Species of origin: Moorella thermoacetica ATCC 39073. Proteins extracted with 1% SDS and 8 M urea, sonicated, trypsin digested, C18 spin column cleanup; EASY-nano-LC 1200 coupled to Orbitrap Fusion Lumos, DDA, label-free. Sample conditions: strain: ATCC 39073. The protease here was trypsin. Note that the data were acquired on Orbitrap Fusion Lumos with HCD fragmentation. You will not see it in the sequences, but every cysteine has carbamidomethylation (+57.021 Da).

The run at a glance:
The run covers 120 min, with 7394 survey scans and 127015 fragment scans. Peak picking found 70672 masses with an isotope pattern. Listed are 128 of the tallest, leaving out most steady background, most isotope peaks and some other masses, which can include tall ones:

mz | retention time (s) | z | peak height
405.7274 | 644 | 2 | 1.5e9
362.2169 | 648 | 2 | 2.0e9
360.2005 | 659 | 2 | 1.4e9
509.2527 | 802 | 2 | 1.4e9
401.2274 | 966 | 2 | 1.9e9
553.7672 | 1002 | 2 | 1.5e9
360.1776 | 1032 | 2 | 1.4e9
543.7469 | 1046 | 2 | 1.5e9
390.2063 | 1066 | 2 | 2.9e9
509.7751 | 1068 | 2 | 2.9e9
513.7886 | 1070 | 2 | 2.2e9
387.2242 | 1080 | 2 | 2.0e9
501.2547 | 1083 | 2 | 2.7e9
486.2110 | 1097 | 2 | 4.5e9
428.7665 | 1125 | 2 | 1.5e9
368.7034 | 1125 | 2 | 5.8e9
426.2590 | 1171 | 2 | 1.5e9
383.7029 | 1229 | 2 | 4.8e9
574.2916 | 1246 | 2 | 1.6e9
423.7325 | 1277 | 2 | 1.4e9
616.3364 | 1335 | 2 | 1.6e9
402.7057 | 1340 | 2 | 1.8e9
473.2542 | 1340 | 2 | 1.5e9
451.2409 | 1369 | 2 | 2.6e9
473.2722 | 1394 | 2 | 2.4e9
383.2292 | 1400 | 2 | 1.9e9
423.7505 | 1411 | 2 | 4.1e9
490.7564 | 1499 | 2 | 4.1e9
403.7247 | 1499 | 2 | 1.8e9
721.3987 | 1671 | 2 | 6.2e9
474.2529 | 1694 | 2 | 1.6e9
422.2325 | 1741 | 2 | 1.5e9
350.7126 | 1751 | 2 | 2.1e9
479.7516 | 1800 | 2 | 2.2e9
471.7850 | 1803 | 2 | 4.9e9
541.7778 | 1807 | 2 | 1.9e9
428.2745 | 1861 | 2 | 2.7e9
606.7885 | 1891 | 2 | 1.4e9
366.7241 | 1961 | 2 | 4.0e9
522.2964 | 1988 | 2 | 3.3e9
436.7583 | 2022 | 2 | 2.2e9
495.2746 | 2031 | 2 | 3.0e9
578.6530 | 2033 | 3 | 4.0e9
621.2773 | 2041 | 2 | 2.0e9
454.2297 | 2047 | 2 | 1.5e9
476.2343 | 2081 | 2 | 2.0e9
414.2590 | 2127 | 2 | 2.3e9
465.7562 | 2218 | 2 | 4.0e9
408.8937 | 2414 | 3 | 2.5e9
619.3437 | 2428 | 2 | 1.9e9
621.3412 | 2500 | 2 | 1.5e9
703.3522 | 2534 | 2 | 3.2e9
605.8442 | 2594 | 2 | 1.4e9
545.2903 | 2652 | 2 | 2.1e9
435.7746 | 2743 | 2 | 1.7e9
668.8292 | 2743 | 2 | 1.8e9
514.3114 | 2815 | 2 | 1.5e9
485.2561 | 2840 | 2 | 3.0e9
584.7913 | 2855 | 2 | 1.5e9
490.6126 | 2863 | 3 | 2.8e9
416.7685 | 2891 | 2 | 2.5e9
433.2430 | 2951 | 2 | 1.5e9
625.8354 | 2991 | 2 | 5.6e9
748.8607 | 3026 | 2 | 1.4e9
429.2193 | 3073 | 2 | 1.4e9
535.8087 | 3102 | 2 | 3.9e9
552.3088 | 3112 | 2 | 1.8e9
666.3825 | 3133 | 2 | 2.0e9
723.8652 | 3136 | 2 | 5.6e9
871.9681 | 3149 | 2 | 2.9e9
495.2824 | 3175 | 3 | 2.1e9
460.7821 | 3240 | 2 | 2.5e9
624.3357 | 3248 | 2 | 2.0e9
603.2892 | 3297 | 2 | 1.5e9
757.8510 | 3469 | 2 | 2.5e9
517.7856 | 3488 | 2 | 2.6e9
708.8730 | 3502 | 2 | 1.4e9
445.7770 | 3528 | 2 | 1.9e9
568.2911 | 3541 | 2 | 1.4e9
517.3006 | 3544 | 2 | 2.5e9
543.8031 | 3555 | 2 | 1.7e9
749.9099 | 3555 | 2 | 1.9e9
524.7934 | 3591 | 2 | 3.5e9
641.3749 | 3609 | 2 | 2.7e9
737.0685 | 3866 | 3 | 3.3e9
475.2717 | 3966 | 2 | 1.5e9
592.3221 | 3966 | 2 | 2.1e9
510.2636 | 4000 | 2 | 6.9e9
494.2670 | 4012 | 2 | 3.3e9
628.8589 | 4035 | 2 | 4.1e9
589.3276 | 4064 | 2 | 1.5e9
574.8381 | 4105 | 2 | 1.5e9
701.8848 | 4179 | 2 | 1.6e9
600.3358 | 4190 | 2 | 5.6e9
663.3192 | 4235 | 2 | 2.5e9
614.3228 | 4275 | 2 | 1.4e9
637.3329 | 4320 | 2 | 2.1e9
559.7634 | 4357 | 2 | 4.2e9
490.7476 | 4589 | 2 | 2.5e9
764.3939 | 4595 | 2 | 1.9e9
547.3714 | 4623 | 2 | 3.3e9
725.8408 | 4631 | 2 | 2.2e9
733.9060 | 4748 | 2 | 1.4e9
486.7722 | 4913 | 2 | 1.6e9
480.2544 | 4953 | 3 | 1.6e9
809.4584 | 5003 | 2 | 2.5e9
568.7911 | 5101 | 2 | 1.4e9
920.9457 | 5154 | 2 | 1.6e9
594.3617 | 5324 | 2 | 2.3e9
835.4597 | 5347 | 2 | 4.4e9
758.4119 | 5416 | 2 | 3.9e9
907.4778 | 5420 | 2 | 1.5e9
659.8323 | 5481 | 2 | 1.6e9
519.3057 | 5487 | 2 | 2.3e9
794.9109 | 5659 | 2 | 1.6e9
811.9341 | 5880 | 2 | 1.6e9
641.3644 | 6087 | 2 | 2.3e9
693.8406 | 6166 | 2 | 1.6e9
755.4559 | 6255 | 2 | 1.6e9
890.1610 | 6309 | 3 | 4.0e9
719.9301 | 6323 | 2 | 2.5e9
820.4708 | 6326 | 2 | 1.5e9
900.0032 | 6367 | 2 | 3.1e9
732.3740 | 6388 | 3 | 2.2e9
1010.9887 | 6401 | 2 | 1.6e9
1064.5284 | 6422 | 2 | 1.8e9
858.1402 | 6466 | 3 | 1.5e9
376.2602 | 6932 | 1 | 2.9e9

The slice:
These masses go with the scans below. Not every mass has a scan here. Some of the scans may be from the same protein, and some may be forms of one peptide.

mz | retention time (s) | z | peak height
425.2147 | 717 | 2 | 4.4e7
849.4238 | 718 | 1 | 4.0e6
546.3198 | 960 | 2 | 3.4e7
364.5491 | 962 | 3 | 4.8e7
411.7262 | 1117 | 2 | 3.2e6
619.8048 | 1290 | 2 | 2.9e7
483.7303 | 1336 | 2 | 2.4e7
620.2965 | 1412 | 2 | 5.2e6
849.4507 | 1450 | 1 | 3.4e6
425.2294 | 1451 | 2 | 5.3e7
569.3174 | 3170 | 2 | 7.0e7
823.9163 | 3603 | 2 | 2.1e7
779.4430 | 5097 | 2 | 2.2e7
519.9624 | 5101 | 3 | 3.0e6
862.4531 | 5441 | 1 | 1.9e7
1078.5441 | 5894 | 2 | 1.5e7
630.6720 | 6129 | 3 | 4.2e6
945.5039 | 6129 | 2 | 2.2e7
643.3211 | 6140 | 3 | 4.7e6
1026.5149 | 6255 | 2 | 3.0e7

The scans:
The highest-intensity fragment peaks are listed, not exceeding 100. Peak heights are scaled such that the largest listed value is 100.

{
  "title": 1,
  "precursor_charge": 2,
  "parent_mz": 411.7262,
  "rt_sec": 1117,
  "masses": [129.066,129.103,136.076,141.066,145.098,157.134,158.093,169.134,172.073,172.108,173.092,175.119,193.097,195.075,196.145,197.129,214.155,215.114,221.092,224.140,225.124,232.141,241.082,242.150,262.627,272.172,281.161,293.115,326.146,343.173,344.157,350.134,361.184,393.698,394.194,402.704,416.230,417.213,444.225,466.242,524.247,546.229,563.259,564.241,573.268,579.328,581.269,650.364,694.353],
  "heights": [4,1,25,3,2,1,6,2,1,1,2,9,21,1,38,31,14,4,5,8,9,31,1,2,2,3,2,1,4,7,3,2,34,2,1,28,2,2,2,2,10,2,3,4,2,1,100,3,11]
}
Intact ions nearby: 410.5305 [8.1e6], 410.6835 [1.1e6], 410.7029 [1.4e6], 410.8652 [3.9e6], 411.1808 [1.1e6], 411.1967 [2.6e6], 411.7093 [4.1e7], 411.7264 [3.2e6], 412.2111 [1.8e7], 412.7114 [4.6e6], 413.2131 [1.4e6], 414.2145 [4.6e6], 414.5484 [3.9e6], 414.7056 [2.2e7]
Top candidate: TAALYGAR [0.60]
Source protein: Thioredoxin reductase (Moth_2420, Q2RFT7), if the peptide is right
Fragment matches: immonium Y = 136.08 | a2 = 145.10 | y1-NH3 = 158.09 | b2 = 173.09 | y1 = 175.12 | y4 = 466.24 | y5 = 579.33 | y6 = 650.36

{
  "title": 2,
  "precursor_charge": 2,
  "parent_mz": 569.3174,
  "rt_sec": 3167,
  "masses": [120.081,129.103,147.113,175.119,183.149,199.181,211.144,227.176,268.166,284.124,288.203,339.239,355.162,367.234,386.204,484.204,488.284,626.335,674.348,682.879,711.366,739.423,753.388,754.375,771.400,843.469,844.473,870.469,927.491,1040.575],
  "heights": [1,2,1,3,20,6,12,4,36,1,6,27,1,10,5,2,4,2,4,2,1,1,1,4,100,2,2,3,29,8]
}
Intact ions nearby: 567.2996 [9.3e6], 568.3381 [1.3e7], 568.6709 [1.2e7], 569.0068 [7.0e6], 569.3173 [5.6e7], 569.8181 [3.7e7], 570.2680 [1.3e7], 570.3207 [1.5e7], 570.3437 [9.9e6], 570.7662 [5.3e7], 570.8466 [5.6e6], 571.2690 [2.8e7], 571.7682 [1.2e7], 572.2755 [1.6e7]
Top candidate: PLGVPGEAELR [0.99]
Source protein: Thioredoxin reductase (Moth_2420, Q2RFT7)
Fragment matches: y1 = 175.12 | a2 = 183.15 | b2 = 211.14 | b3 = 268.17 | int(PGE) = 284.12 | y2 = 288.20 | a4 = 339.24 | int(PGEA) = 355.16 | b4 = 367.23 | y7 2+ = 386.20 | int(PGEAE) = 484.20 | y4 = 488.28 | y6 = 674.35 | y7-H2O = 753.39 | y7-NH3 = 754.38 | y7 = 771.40 | y8 = 870.47 | y9 = 927.49 | y10 = 1040.58

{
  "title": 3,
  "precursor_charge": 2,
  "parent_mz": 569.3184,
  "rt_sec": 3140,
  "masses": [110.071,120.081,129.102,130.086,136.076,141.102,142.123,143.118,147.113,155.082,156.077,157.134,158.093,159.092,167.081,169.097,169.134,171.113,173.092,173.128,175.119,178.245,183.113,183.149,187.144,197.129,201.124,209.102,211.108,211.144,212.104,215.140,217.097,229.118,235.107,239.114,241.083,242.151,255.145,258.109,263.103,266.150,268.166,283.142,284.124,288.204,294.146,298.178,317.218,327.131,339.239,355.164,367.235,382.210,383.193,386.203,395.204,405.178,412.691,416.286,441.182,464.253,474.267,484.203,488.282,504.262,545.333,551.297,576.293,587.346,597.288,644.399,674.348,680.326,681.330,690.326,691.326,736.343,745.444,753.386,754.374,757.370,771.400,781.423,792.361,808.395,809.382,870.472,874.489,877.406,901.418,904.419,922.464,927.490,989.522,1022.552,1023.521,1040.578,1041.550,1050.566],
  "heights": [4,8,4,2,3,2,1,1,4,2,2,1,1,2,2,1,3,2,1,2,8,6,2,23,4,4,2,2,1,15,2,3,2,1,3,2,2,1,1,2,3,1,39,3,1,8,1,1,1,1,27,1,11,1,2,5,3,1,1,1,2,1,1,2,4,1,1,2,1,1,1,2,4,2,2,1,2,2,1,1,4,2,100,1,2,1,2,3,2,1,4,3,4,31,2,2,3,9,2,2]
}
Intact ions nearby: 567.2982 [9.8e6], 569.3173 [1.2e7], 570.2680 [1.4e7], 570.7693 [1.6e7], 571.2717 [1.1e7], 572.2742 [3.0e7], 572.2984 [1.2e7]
Same precursor as scan 2 and at about the same time. Shared peaks include scan 2's y2, y4, y6, y7, y7 2+, y8, y9 and y10.
Top candidate: PLGVPGEAELR [0.99]
Source protein: Thioredoxin reductase (Moth_2420, Q2RFT7)
Fragment matches: int(LG-CO) = 143.12 | int(PG) = 155.08 | y1-NH3 = 158.09 | int(VP-CO) = 169.13 | int(LG) = 171.11 | y1 = 175.12 | a2 = 183.15 | int(VP) = 197.13 | b2 = 211.14 | int(GEA) = 258.11 | b3 = 268.17 | int(PGE) = 284.12 | y2 = 288.20 | a4 = 339.24 | int(PGEA) = 355.16 | b4 = 367.24 | int(VPGE) = 383.19 | y7 2+ = 386.20 | y9 2+ = 464.25 | int(PGEAE) = 484.20 | y4 = 488.28 | int(PGEAEL) = 597.29 | y6 = 674.35 | y7-H2O = 753.39 | y7-NH3 = 754.37 | y7 = 771.40 | y8 = 870.47 | y9 = 927.49 | y10 = 1040.58

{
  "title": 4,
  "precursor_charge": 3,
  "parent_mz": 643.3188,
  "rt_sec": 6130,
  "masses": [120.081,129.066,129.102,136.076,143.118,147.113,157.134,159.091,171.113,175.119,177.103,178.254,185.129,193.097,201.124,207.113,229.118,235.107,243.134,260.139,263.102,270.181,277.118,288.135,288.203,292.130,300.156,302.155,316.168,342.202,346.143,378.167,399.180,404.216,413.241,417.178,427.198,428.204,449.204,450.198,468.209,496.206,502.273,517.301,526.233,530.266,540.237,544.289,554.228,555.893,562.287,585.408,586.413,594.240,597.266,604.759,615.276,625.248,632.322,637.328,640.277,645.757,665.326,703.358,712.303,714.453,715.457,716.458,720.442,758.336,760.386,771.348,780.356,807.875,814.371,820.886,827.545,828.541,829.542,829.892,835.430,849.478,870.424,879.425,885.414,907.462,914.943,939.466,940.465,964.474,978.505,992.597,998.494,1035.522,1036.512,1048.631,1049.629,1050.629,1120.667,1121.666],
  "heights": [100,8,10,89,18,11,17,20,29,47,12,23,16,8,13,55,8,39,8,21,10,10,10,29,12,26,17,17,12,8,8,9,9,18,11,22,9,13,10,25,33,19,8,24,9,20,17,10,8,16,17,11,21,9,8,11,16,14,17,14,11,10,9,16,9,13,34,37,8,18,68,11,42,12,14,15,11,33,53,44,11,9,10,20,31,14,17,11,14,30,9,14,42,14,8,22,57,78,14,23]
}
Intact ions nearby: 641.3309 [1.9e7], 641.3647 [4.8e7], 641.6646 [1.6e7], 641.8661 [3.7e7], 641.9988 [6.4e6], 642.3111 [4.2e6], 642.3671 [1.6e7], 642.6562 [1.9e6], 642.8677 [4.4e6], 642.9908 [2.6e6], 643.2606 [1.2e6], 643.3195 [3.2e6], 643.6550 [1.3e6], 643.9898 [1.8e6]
Top candidate: VAVVGGGDSAVEEALFLTR with a calcium ion in place of two protons (+37.947 Da); the site is not settled [0.40]
Source protein: Thioredoxin reductase (Moth_2420, Q2RFT7), if the peptide is right
Fragment matches: immonium F = 120.08 | a2 = 143.12 | b2 = 171.11 | y1 = 175.12 | b3 = 270.18 | y6 = 720.44 | y15-H2O 2+ = 771.35 | y15 2+ = 780.36 | y16-H2O 2+ = 820.89 | y16 2+ = 829.89 | y7 = 849.48 | y17-H2O 2+ = 870.42 | y17 2+ = 879.43 | y18 2+ = 914.94 | precursor 2+ = 964.47

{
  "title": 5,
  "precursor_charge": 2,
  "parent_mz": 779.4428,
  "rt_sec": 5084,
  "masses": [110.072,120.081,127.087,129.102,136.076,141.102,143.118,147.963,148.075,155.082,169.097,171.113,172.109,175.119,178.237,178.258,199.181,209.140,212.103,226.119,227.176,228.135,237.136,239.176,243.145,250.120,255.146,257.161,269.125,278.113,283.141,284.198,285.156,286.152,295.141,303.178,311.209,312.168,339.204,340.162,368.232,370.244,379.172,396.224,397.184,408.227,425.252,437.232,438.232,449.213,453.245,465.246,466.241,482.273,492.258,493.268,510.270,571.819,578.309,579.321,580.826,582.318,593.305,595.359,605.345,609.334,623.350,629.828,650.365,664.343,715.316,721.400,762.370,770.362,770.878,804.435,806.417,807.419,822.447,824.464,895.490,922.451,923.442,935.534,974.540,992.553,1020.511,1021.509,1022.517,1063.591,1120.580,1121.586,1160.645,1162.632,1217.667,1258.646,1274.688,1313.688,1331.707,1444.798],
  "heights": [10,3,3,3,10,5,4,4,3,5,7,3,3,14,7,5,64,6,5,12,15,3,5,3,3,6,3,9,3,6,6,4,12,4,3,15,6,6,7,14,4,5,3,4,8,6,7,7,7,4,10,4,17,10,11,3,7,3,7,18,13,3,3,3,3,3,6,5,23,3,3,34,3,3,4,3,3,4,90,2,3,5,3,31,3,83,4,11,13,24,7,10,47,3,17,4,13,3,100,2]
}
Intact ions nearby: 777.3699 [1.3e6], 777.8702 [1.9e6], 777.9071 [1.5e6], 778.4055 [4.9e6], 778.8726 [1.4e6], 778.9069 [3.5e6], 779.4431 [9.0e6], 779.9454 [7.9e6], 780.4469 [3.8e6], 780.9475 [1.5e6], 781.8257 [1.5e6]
Top candidate: IIGGGPAGLTAALYGAR [0.99]
Source protein: Thioredoxin reductase (Moth_2420, Q2RFT7)
Fragment matches: int(GP-CO) = 127.09 | immonium Y = 136.08 | int(PA-CO) = 141.10 | int(IG-CO) = 143.12 | int(GP) = 155.08 | int(PA) = 169.10 | int(IG) = 171.11 | y1 = 175.12 | a2 = 199.18 | int(GGP) = 212.10 | int(GPA) = 226.12 | b2 = 227.18 | int(IGG) = 228.14 | int(GGGP) = 269.13 | int(GGPA) = 283.14 | b3 = 284.20 | int(IGGG) = 285.16 | y3-NH3 = 286.15 | y3 = 303.18 | int(PAGL) = 339.20 | y4-NH3 = 449.21 | y4 = 466.24 | y12-H2O 2+ = 571.82 | y5 = 579.32 | y12 2+ = 580.83 | a8 = 595.36 | b8-H2O = 605.35 | y13 2+ = 609.33 | b8 = 623.35 | y6 = 650.37 | y7 = 721.40 | y8-H2O = 804.44 | y8 = 822.45 | y9 = 935.53 | y10-H2O = 974.54 | y10 = 992.55 | y11 = 1063.59 | y12 = 1160.65 | y13 = 1217.67 | y14 = 1274.69 | y15-H2O = 1313.69 | y15 = 1331.71 | y16 = 1444.80

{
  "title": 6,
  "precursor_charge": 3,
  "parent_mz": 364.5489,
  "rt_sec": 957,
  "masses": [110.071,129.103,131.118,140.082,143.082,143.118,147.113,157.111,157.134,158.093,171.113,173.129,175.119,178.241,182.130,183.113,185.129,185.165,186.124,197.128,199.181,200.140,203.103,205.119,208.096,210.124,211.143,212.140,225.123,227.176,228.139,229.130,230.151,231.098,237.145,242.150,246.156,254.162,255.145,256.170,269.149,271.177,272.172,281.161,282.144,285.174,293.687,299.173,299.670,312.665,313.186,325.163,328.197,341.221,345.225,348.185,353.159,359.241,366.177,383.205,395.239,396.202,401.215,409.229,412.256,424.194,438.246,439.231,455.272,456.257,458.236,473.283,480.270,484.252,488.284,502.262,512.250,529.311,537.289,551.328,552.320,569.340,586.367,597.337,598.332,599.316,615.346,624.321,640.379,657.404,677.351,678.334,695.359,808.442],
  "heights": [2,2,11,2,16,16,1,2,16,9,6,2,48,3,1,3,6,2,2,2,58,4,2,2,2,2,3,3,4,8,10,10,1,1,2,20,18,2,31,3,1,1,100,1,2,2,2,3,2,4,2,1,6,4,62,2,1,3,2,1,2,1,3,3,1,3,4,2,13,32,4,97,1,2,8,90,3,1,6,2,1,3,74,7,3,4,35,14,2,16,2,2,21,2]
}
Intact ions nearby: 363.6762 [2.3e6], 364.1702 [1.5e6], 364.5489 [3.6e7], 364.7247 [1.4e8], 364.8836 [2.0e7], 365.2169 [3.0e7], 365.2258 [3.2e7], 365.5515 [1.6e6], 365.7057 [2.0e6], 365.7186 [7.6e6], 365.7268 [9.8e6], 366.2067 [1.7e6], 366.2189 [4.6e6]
Top candidate: AVIIASGAHPR [0.99]
Source protein: Thioredoxin reductase (Moth_2420, Q2RFT7)
Fragment matches: immonium H = 110.07 | a2 = 143.12 | y1-NH3 = 158.09 | b2 = 171.11 | y1 = 175.12 | y3 2+ = 205.12 | y2-H2O = 254.16 | y2-NH3 = 255.15 | y5 2+ = 269.15 | y2 = 272.17 | y6 2+ = 312.67 | y7 2+ = 348.19 | int(SGAH) = 353.16 | y3 = 409.23 | y4 = 480.27 | y5 = 537.29 | y6 = 624.32 | y7-H2O = 677.35 | y7-NH3 = 678.33 | y7 = 695.36 | y8 = 808.44

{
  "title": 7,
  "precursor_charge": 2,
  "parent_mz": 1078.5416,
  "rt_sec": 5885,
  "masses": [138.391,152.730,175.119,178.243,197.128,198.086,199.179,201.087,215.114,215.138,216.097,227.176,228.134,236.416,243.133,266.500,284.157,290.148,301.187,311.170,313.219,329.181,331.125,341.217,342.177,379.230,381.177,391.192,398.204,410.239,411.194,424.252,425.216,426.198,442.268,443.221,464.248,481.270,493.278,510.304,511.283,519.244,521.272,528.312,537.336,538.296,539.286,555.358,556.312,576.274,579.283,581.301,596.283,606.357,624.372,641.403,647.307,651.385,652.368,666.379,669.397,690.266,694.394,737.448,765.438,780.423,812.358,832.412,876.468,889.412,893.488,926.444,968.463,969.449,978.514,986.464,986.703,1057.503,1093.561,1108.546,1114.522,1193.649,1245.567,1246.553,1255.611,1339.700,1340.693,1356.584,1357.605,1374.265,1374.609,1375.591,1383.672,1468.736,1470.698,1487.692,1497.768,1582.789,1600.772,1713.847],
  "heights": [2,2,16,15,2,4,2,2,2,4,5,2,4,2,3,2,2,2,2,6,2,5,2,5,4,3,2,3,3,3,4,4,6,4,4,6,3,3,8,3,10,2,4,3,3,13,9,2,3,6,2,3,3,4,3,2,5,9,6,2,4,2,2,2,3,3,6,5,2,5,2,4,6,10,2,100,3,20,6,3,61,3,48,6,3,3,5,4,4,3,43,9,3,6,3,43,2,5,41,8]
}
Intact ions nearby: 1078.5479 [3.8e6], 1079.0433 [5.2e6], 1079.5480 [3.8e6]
Top candidate: GGLNTILLEMGAPGGQAGQTDR [0.99]
Source protein: Thioredoxin reductase (Moth_2420, Q2RFT7)
Fragment matches: y1 = 175.12 | int(TI-H2O) = 197.13 | int(NT-H2O) = 198.09 | int(IL-CO) = 199.18 | int(TI) = 215.14 | int(NT) = 216.10 | int(IL) = 227.18 | b3 = 228.13 | int(LE) = 243.13 | y2 = 290.15 | int(LNT-H2O) = 311.17 | int(LNT) = 329.18 | b4 = 342.18 | y3 = 391.19 | b5-H2O = 425.22 | b5-NH3 = 426.20 | int(LNTI) = 442.27 | b5 = 443.22 | a6 = 528.31 | b6-H2O = 538.30 | b6-NH3 = 539.29 | b6 = 556.31 | y5 = 576.27 | y6 = 647.31 | b7-H2O = 651.39 | b7-NH3 = 652.37 | b7 = 669.40 | y9 = 889.41 | y10-H2O = 968.46 | y10-NH3 = 969.45 | y10 = 986.46 | y11 = 1057.50 | y12 = 1114.52 | y13 = 1245.57 | y14-H2O = 1356.58 | y14 = 1374.61 | y15 = 1487.69 | y16 = 1600.77 | y17 = 1713.85

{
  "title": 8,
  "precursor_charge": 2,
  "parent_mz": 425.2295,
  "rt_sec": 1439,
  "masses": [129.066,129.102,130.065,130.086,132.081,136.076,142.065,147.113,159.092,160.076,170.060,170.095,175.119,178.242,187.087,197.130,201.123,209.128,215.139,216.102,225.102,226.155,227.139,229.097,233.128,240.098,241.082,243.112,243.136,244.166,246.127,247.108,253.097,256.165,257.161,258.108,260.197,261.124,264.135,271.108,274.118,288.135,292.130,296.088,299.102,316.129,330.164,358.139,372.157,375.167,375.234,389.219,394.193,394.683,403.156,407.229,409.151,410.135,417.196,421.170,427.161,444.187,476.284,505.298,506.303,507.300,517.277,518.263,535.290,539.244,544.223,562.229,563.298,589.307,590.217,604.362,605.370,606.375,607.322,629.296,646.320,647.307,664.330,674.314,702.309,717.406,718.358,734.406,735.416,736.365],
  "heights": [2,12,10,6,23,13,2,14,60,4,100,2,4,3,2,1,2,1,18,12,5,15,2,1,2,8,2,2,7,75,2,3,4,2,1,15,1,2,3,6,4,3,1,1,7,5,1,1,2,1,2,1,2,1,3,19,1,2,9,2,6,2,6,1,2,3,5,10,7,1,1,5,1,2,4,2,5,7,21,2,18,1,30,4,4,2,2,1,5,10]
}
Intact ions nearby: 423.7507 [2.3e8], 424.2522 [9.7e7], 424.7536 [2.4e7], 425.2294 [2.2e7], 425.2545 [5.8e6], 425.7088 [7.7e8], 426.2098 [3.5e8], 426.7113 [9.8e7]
Top candidate: LEMTTVR [0.90]
Source protein: Thioredoxin reductase (Moth_2420, Q2RFT7)
Fragment matches: y1 = 175.12 | a2 = 215.14 | b2 = 243.14 | y2-NH3 = 257.16 | y3 = 375.23 | y4 = 476.28 | y5-H2O = 589.31 | y5 = 607.32 | y6-H2O = 718.36 | y6 = 736.37

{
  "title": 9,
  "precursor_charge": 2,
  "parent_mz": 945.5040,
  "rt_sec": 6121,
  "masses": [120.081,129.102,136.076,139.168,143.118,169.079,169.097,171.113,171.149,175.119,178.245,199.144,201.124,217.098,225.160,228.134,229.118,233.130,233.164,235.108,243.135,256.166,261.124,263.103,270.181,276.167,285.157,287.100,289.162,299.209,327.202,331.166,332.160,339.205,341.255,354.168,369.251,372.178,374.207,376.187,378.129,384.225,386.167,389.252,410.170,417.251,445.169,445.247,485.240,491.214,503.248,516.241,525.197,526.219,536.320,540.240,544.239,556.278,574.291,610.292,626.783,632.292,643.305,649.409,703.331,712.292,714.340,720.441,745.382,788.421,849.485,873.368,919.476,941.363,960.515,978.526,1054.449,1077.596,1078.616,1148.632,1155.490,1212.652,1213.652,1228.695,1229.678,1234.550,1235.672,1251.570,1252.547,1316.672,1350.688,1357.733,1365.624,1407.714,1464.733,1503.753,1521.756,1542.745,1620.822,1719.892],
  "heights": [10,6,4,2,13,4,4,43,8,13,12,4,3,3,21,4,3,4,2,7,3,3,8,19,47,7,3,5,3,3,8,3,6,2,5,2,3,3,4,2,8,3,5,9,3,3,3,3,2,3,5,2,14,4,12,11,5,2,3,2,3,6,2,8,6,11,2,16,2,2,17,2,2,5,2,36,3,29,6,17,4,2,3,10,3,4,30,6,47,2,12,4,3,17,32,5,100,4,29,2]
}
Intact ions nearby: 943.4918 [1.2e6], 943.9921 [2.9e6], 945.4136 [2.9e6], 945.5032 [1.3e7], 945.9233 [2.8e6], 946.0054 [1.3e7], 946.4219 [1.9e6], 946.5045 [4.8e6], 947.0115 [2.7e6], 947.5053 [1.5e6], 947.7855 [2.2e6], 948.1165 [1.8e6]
Top candidate: VAVVGGGDSAVEEALFLTR [0.99]
Source protein: Thioredoxin reductase (Moth_2420, Q2RFT7)
Fragment matches: immonium F = 120.08 | a2 = 143.12 | b2 = 171.11 | int(VV-CO) = 171.15 | y1 = 175.12 | int(VV) = 199.14 | int(VE-CO) = 201.12 | int(VE) = 229.12 | int(VVG) = 256.17 | b3 = 270.18 | y2 = 276.17 | int(GGGD) = 287.10 | int(AVVG) = 327.20 | a4 = 341.26 | b4 = 369.25 | y3 = 389.25 | y4 = 536.32 | y5 = 649.41 | y6 = 720.44 | y7 = 849.49 | y8-H2O = 960.52 | y8 = 978.53 | y9 = 1077.60 | y10 = 1148.63 | y11 = 1235.67 | y12 = 1350.69 | y13 = 1407.71 | y14 = 1464.73 | y15-H2O = 1503.75 | y15 = 1521.76 | y16 = 1620.82 | y17 = 1719.89

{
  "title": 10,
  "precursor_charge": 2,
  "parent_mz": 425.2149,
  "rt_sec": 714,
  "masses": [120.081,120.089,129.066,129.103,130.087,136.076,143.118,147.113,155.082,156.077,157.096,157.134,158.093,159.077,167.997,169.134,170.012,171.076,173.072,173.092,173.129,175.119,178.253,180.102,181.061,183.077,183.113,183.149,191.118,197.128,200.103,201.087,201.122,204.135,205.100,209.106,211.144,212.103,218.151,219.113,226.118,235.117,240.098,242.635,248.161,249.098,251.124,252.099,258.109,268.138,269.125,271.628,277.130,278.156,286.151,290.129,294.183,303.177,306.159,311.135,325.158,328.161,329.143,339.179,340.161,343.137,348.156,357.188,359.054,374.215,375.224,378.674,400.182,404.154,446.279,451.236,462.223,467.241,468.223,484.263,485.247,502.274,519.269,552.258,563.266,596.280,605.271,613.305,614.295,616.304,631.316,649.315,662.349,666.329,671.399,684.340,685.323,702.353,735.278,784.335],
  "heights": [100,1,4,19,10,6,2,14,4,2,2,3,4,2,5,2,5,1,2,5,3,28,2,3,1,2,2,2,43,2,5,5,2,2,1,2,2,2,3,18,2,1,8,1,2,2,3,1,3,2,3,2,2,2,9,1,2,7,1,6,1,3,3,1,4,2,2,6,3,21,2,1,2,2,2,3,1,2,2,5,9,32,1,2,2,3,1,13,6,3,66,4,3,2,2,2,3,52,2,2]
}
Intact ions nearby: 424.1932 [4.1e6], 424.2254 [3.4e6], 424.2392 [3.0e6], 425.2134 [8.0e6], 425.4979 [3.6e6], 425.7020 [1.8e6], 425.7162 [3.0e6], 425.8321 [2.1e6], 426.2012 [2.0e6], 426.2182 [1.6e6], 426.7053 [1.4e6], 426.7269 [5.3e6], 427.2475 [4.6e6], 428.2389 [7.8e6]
Top candidate: FAEQAQR [0.99]
Source protein: Thioredoxin reductase (Moth_2420, Q2RFT7)
Fragment matches: immonium F = 120.08 | y1-NH3 = 158.09 | int(AE-CO) = 173.09 | y1 = 175.12 | int(AE-H2O) = 183.08 | a2 = 191.12 | int(QA) = 200.10 | int(AE) = 201.09 | b2 = 219.11 | int(EQ-H2O) = 240.10 | int(EQ) = 258.11 | y2-NH3 = 286.15 | y2 = 303.18 | int(AEQ-H2O) = 311.14 | int(QAQ) = 328.16 | int(AEQ) = 329.14 | b3 = 348.16 | y3-NH3 = 357.19 | y3 = 374.22 | int(AEQA) = 400.18 | y4-H2O = 484.26 | y4-NH3 = 485.25 | y4 = 502.27 | y5-H2O = 613.31 | y5-NH3 = 614.30 | y5 = 631.32 | y6-H2O = 684.34 | y6-NH3 = 685.32 | y6 = 702.35

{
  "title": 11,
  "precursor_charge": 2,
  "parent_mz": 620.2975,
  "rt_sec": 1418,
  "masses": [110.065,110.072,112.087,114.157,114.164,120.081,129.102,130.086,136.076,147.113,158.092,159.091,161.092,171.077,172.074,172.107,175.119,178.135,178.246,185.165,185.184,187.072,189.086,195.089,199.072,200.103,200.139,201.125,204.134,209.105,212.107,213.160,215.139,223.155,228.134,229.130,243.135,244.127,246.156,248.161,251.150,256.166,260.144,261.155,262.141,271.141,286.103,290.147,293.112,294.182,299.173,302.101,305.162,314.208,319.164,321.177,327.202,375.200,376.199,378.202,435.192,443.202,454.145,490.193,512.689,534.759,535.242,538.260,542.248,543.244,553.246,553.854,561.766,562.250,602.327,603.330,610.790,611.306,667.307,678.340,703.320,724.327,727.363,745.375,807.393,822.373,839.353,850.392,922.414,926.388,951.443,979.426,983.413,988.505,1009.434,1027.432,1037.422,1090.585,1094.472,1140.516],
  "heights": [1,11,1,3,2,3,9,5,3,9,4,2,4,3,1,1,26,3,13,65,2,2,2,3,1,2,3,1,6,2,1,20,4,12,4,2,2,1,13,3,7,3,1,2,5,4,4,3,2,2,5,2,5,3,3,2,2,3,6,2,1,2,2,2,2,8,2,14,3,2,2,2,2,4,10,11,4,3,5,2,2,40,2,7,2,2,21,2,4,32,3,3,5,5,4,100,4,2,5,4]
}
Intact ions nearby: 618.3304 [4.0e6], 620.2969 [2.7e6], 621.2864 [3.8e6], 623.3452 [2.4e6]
Top candidate: VITSN[Deamidated]GEYEAR [0.99]
Source protein: Thioredoxin reductase (Moth_2420, Q2RFT7)
Fragment matches: immonium R-NH3 = 112.09 | immonium Y = 136.08 | y1-NH3 = 158.09 | int(TS-CO) = 161.09 | int(TS-H2O) = 171.08 | y1 = 175.12 | a2 = 185.17 | int(GE) = 187.07 | int(TS) = 189.09 | b2 = 213.16 | int(IT) = 215.14 | y2-NH3 = 229.13 | y2 = 246.16 | int(EY) = 293.11 | int(N[Deamidated]GE) = 302.10 | b3 = 314.21 | y3 = 375.20 | y4 = 538.26 | y10-NH3 2+ = 562.25 | y5 = 667.31 | y6 = 724.33 | y7 = 839.35 | y8 = 926.39 | y9-H2O = 1009.43 | y9 = 1027.43 | y10 = 1140.52

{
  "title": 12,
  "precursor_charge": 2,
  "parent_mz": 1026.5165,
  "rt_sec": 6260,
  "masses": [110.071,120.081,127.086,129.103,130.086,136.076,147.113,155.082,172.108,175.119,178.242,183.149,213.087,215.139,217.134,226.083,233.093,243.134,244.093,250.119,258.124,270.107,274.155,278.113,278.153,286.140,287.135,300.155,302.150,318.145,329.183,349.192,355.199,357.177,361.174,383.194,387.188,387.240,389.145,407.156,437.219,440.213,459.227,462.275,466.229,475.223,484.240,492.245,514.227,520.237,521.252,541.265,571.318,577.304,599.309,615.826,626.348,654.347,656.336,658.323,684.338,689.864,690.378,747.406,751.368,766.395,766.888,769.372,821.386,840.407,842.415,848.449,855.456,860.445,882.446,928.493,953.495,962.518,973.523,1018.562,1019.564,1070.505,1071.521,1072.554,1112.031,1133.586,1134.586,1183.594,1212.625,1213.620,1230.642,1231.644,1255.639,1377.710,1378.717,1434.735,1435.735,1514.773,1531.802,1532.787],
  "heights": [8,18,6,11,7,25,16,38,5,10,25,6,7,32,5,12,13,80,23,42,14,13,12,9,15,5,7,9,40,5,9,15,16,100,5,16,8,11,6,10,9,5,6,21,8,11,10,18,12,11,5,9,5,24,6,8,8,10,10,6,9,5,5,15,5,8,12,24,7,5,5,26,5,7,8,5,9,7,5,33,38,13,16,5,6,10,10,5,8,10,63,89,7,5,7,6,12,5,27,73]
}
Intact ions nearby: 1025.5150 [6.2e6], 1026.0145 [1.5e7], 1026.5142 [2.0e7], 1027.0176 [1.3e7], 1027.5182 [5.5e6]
Top candidate: IENYPGFPDGITGIDLAMK selected as M+1 [0.99]
Source protein: Thioredoxin reductase (Moth_2420, Q2RFT7)
Fragment matches: immonium F = 120.08 | y1-H2O = 129.10 | y1-NH3 = 130.09 | immonium Y = 136.08 | y1 = 147.11 | a2 = 215.14 | b2 = 243.13 | int(PDG) = 270.11 | y2 = 278.15 | int(DGI) = 286.14 | int(DLA) = 300.16 | int(PGF) = 302.15 | int(YPG) = 318.15 | a3 = 329.18 | y3 = 349.19 | b3 = 357.18 | int(PDGI) = 383.19 | int(DGIT) = 387.19 | int(ENY-H2O) = 389.15 | int(ENY) = 407.16 | y4 = 462.28 | int(PDGIT) = 484.24 | a4 = 492.25 | int(PGFPD) = 514.23 | b4 = 520.24 | int(PDGITG) = 541.27 | y5 = 577.30 | y12 2+ = 615.83 | y6 = 690.38 | y7 = 747.41 | y15 2+ = 766.40 | b7 = 821.39 | y8 = 848.45 | y10 = 1018.56 | y10 M+1 = 1019.56 | y11 = 1133.59 | y11 M+1 = 1134.59 | y12-H2O = 1212.63 | y12-NH3 = 1213.62 | y12 = 1230.64 | y12 M+1 = 1231.64 | y13 = 1377.71 | y13 M+1 = 1378.72 | y14 = 1434.74 | y14 M+1 = 1435.74 | y15-NH3 = 1514.77 | y15 = 1531.80

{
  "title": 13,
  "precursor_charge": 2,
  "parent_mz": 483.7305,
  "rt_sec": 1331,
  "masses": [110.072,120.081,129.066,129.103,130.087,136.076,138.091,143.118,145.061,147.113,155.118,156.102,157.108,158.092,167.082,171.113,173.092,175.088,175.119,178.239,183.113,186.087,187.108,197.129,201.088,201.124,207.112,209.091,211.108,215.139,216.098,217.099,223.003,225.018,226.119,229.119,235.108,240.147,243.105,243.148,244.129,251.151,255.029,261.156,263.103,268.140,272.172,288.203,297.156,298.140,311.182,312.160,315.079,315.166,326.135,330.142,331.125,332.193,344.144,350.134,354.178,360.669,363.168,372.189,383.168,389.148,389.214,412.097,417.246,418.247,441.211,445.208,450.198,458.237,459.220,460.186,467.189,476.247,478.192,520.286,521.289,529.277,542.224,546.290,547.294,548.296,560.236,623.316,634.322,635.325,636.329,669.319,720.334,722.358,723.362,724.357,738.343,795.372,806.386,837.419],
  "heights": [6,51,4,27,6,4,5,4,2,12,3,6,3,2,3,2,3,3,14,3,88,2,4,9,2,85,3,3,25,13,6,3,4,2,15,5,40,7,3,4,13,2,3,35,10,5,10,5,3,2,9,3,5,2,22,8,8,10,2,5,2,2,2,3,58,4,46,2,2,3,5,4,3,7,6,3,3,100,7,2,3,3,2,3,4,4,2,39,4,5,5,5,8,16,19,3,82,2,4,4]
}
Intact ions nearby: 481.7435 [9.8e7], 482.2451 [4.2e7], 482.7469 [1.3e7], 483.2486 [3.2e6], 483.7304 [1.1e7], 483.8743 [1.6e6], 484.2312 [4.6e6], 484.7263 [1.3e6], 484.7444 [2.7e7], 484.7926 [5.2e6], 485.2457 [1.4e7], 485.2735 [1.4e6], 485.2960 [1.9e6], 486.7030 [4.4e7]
Top candidate: EVDFSGANK [0.99]
Source protein: Thioredoxin reductase (Moth_2420, Q2RFT7)
Fragment matches: immonium F = 120.08 | int(GA) = 129.07 | y1-H2O = 129.10 | y1-NH3 = 130.09 | int(SG) = 145.06 | y1 = 147.11 | int(AN-CO) = 158.09 | int(AN) = 186.09 | a2 = 201.12 | int(FS-CO) = 207.11 | b2-H2O = 211.11 | int(SGA) = 216.10 | int(FS-H2O) = 217.10 | b2 = 229.12 | int(FS) = 235.11 | y2-H2O = 243.15 | y2-NH3 = 244.13 | y2 = 261.16 | int(DF) = 263.10 | y6 2+ = 312.16 | y3-NH3 = 315.17 | b3-H2O = 326.14 | int(SGAN) = 330.14 | y3 = 332.19 | b3 = 344.14 | int(DFS) = 350.13 | y7-H2O 2+ = 360.67 | int(FSGA) = 363.17 | y4-NH3 = 372.19 | y4 = 389.21 | y5-H2O = 458.24 | y5-NH3 = 459.22 | y5 = 476.25 | b5-H2O = 560.24 | y6 = 623.32 | y7-H2O = 720.33 | y7 = 738.34 | y8 = 837.42

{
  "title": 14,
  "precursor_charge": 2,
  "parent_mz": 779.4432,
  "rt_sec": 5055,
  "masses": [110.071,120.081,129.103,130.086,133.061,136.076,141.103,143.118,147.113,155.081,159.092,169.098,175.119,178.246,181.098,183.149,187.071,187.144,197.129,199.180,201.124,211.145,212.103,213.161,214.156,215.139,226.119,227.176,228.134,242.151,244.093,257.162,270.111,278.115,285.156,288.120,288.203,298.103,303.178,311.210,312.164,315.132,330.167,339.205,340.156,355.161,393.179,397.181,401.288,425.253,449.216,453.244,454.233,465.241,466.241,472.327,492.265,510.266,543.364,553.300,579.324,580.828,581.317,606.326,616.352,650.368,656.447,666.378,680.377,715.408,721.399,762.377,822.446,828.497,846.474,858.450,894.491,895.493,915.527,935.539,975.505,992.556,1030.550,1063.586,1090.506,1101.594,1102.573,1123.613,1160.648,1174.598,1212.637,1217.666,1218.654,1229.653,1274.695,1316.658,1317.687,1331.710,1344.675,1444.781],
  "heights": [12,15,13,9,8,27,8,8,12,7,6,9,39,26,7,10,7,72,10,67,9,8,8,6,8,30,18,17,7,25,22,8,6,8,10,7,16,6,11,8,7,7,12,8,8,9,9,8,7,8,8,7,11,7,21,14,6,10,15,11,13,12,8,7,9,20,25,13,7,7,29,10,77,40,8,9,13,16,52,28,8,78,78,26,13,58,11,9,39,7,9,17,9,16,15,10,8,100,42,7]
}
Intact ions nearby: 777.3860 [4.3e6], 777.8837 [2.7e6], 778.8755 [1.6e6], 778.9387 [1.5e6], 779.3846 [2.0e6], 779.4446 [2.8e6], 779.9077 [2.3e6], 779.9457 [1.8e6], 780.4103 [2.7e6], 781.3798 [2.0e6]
Same precursor as scan 5 and at about the same time. The peaks in common include scan 5's y10, y11, y12, y12 2+, y13, y14, y15 and y16.
Top candidate: IIGGGPAGLTAALYGAR [0.99]
Source protein: Thioredoxin reductase (Moth_2420, Q2RFT7)
Fragment matches: immonium Y = 136.08 | y1 = 175.12 | a2 = 199.18 | int(GGP) = 212.10 | int(GPA) = 226.12 | b2 = 227.18 | int(IGG) = 228.13 | int(AGL) = 242.15 | int(IGGG) = 285.16 | y3 = 303.18 | int(PAGL) = 339.21 | y4-NH3 = 449.22 | y4 = 466.24 | y5 = 579.32 | y12 2+ = 580.83 | y6 = 650.37 | y7 = 721.40 | y8 = 822.45 | y9 = 935.54 | y10 = 992.56 | y11 = 1063.59 | y12 = 1160.65 | y13 = 1217.67 | y14 = 1274.70 | y15 = 1331.71 | y16 = 1444.78

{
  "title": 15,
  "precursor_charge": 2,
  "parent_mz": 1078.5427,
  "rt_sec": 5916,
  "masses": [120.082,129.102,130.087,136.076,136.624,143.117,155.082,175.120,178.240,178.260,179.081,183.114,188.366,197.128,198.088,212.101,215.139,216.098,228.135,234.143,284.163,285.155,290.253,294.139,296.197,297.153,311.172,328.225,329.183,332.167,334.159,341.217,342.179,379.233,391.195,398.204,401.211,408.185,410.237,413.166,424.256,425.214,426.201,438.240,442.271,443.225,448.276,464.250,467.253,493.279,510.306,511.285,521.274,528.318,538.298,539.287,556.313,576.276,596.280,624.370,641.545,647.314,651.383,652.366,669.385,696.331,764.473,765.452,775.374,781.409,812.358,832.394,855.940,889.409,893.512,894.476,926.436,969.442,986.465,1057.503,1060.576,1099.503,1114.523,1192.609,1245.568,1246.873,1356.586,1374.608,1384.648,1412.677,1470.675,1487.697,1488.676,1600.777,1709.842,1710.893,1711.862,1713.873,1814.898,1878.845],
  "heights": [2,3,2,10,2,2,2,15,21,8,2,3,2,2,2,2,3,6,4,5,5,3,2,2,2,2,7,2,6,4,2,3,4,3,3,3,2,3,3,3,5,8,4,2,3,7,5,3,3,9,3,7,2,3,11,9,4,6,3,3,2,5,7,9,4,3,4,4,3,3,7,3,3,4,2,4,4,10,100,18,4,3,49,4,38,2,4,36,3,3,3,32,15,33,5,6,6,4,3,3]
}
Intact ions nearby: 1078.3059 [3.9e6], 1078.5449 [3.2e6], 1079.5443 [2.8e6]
Same precursor as scan 7. The peaks in common include that scan's y10, y11, y12, y13, y14, y15, y16 and y17.
Top candidate: GGLNTILLEMGAPGGQAGQTDR [0.99]
Source protein: Thioredoxin reductase (Moth_2420, Q2RFT7)
Fragment matches: int(PG) = 155.08 | y1 = 175.12 | int(TI-H2O) = 197.13 | int(NT-H2O) = 198.09 | int(PGG) = 212.10 | int(TI) = 215.14 | int(NT) = 216.10 | b3 = 228.14 | int(GLN) = 285.16 | int(LNT-H2O) = 311.17 | int(TIL) = 328.23 | int(LNT) = 329.18 | b4 = 342.18 | y3 = 391.20 | b5-H2O = 425.21 | b5-NH3 = 426.20 | b5 = 443.23 | a6 = 528.32 | b6-H2O = 538.30 | b6-NH3 = 539.29 | b6 = 556.31 | y5 = 576.28 | y6 = 647.31 | b7-H2O = 651.38 | b7-NH3 = 652.37 | b8-H2O = 764.47 | b8-NH3 = 765.45 | y7 = 775.37 | y8 = 832.39 | y9 = 889.41 | b9-H2O = 893.51 | y10-NH3 = 969.44 | y10 = 986.47 | y11 = 1057.50 | y12 = 1114.52 | y13 = 1245.57 | y14-H2O = 1356.59 | y14 = 1374.61 | y15-NH3 = 1470.68 | y15 = 1487.70 | y16 = 1600.78 | y17 = 1713.87 | y18 = 1814.90

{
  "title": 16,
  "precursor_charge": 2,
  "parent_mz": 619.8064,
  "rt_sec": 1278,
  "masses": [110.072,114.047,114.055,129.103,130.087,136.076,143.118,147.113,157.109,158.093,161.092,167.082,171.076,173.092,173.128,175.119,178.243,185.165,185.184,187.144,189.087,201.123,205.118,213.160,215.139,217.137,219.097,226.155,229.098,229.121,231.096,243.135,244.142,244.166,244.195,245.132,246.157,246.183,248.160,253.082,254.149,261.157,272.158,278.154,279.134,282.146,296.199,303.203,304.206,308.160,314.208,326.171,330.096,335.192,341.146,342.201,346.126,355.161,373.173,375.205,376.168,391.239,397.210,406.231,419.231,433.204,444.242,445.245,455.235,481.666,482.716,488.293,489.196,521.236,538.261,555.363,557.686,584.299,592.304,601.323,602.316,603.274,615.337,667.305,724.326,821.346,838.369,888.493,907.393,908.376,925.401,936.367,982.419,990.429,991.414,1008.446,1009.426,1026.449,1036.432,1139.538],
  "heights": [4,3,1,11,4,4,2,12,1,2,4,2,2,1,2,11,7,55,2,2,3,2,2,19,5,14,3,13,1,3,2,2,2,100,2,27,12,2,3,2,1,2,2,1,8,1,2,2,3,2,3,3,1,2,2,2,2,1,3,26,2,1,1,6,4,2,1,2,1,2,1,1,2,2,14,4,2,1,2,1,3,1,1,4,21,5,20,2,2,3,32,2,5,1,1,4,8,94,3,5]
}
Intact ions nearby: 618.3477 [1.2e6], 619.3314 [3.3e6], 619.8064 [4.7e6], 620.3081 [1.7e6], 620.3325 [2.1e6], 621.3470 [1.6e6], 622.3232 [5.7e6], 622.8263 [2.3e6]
Against scan 11, this peptide measures about 0.98 Da lighter. Recurring here: scan 11's b2, b3, y1, y2, y4, y5 and y6. Moved by the same mass: that scan's y7 to 838.37, y8 to 925.40, y9 to 1026.45, y10 to 1139.54.
Top candidate: VITSNGEYEAR [0.99]
Source protein: Thioredoxin reductase (Moth_2420, Q2RFT7)
Fragment matches: immonium Y = 136.08 | y1-H2O = 157.11 | y1-NH3 = 158.09 | int(TS-CO) = 161.09 | int(TS-H2O) = 171.08 | y1 = 175.12 | a2 = 185.17 | int(IT-CO) = 187.14 | int(TS) = 189.09 | b2 = 213.16 | int(IT) = 215.14 | y2 = 246.16 | b3-H2O = 296.20 | b3 = 314.21 | y4-NH3 = 521.24 | y4 = 538.26 | y5 = 667.31 | y6 = 724.33 | y7-NH3 = 821.35 | y7 = 838.37 | y8-H2O = 907.39 | y8-NH3 = 908.38 | y8 = 925.40 | y9-H2O = 1008.45 | y9-NH3 = 1009.43 | y9 = 1026.45 | y10 = 1139.54

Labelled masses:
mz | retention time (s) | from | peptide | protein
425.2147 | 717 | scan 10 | FAEQAQR | Thioredoxin reductase (Q2RFT7)
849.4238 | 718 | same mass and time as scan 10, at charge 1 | FAEQAQR | Thioredoxin reductase (Q2RFT7)
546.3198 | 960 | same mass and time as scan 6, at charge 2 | AVIIASGAHPR | Thioredoxin reductase (Q2RFT7)
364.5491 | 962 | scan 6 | AVIIASGAHPR | Thioredoxin reductase (Q2RFT7)
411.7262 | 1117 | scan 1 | TAALYGAR (uncertain) | Thioredoxin reductase (Q2RFT7), if the peptide is right
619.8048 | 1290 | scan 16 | VITSNGEYEAR | Thioredoxin reductase (Q2RFT7)
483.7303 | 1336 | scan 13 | EVDFSGANK | Thioredoxin reductase (Q2RFT7)
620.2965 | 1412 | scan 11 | VITSN[Deamidated]GEYEAR | Thioredoxin reductase (Q2RFT7)
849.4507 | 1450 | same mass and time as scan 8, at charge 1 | LEMTTVR | Thioredoxin reductase (Q2RFT7)
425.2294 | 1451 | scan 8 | LEMTTVR | Thioredoxin reductase (Q2RFT7)
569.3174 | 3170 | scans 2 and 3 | PLGVPGEAELR | Thioredoxin reductase (Q2RFT7)
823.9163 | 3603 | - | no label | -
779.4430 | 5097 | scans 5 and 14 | IIGGGPAGLTAALYGAR | Thioredoxin reductase (Q2RFT7)
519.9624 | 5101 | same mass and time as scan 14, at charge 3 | IIGGGPAGLTAALYGAR | Thioredoxin reductase (Q2RFT7)
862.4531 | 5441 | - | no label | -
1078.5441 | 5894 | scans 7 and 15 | GGLNTILLEMGAPGGQAGQTDR | Thioredoxin reductase (Q2RFT7)
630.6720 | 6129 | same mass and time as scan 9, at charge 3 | VAVVGGGDSAVEEALFLTR | Thioredoxin reductase (Q2RFT7)
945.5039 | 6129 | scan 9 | VAVVGGGDSAVEEALFLTR | Thioredoxin reductase (Q2RFT7)
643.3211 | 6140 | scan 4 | VAVVGGGDSAVEEALFLTR with a calcium ion in place of two protons (+37.947 Da); the site is not settled (only a guess) | Thioredoxin reductase (Q2RFT7), if the peptide is right
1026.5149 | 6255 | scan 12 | IENYPGFPDGITGIDLAMK selected as M+1 | Thioredoxin reductase (Q2RFT7)

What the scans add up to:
- Scans 2, 3, 5, 6, 7, 8, 9, 10, 11, 12, 13, 14, 15 and 16: 10 peptides of Thioredoxin reductase (Moth_2420, Q2RFT7). These scans cover residues 7-71, 76-91, 93-125 and 145-163 of its 304 residues. Scans 1 and 4 may belong here too.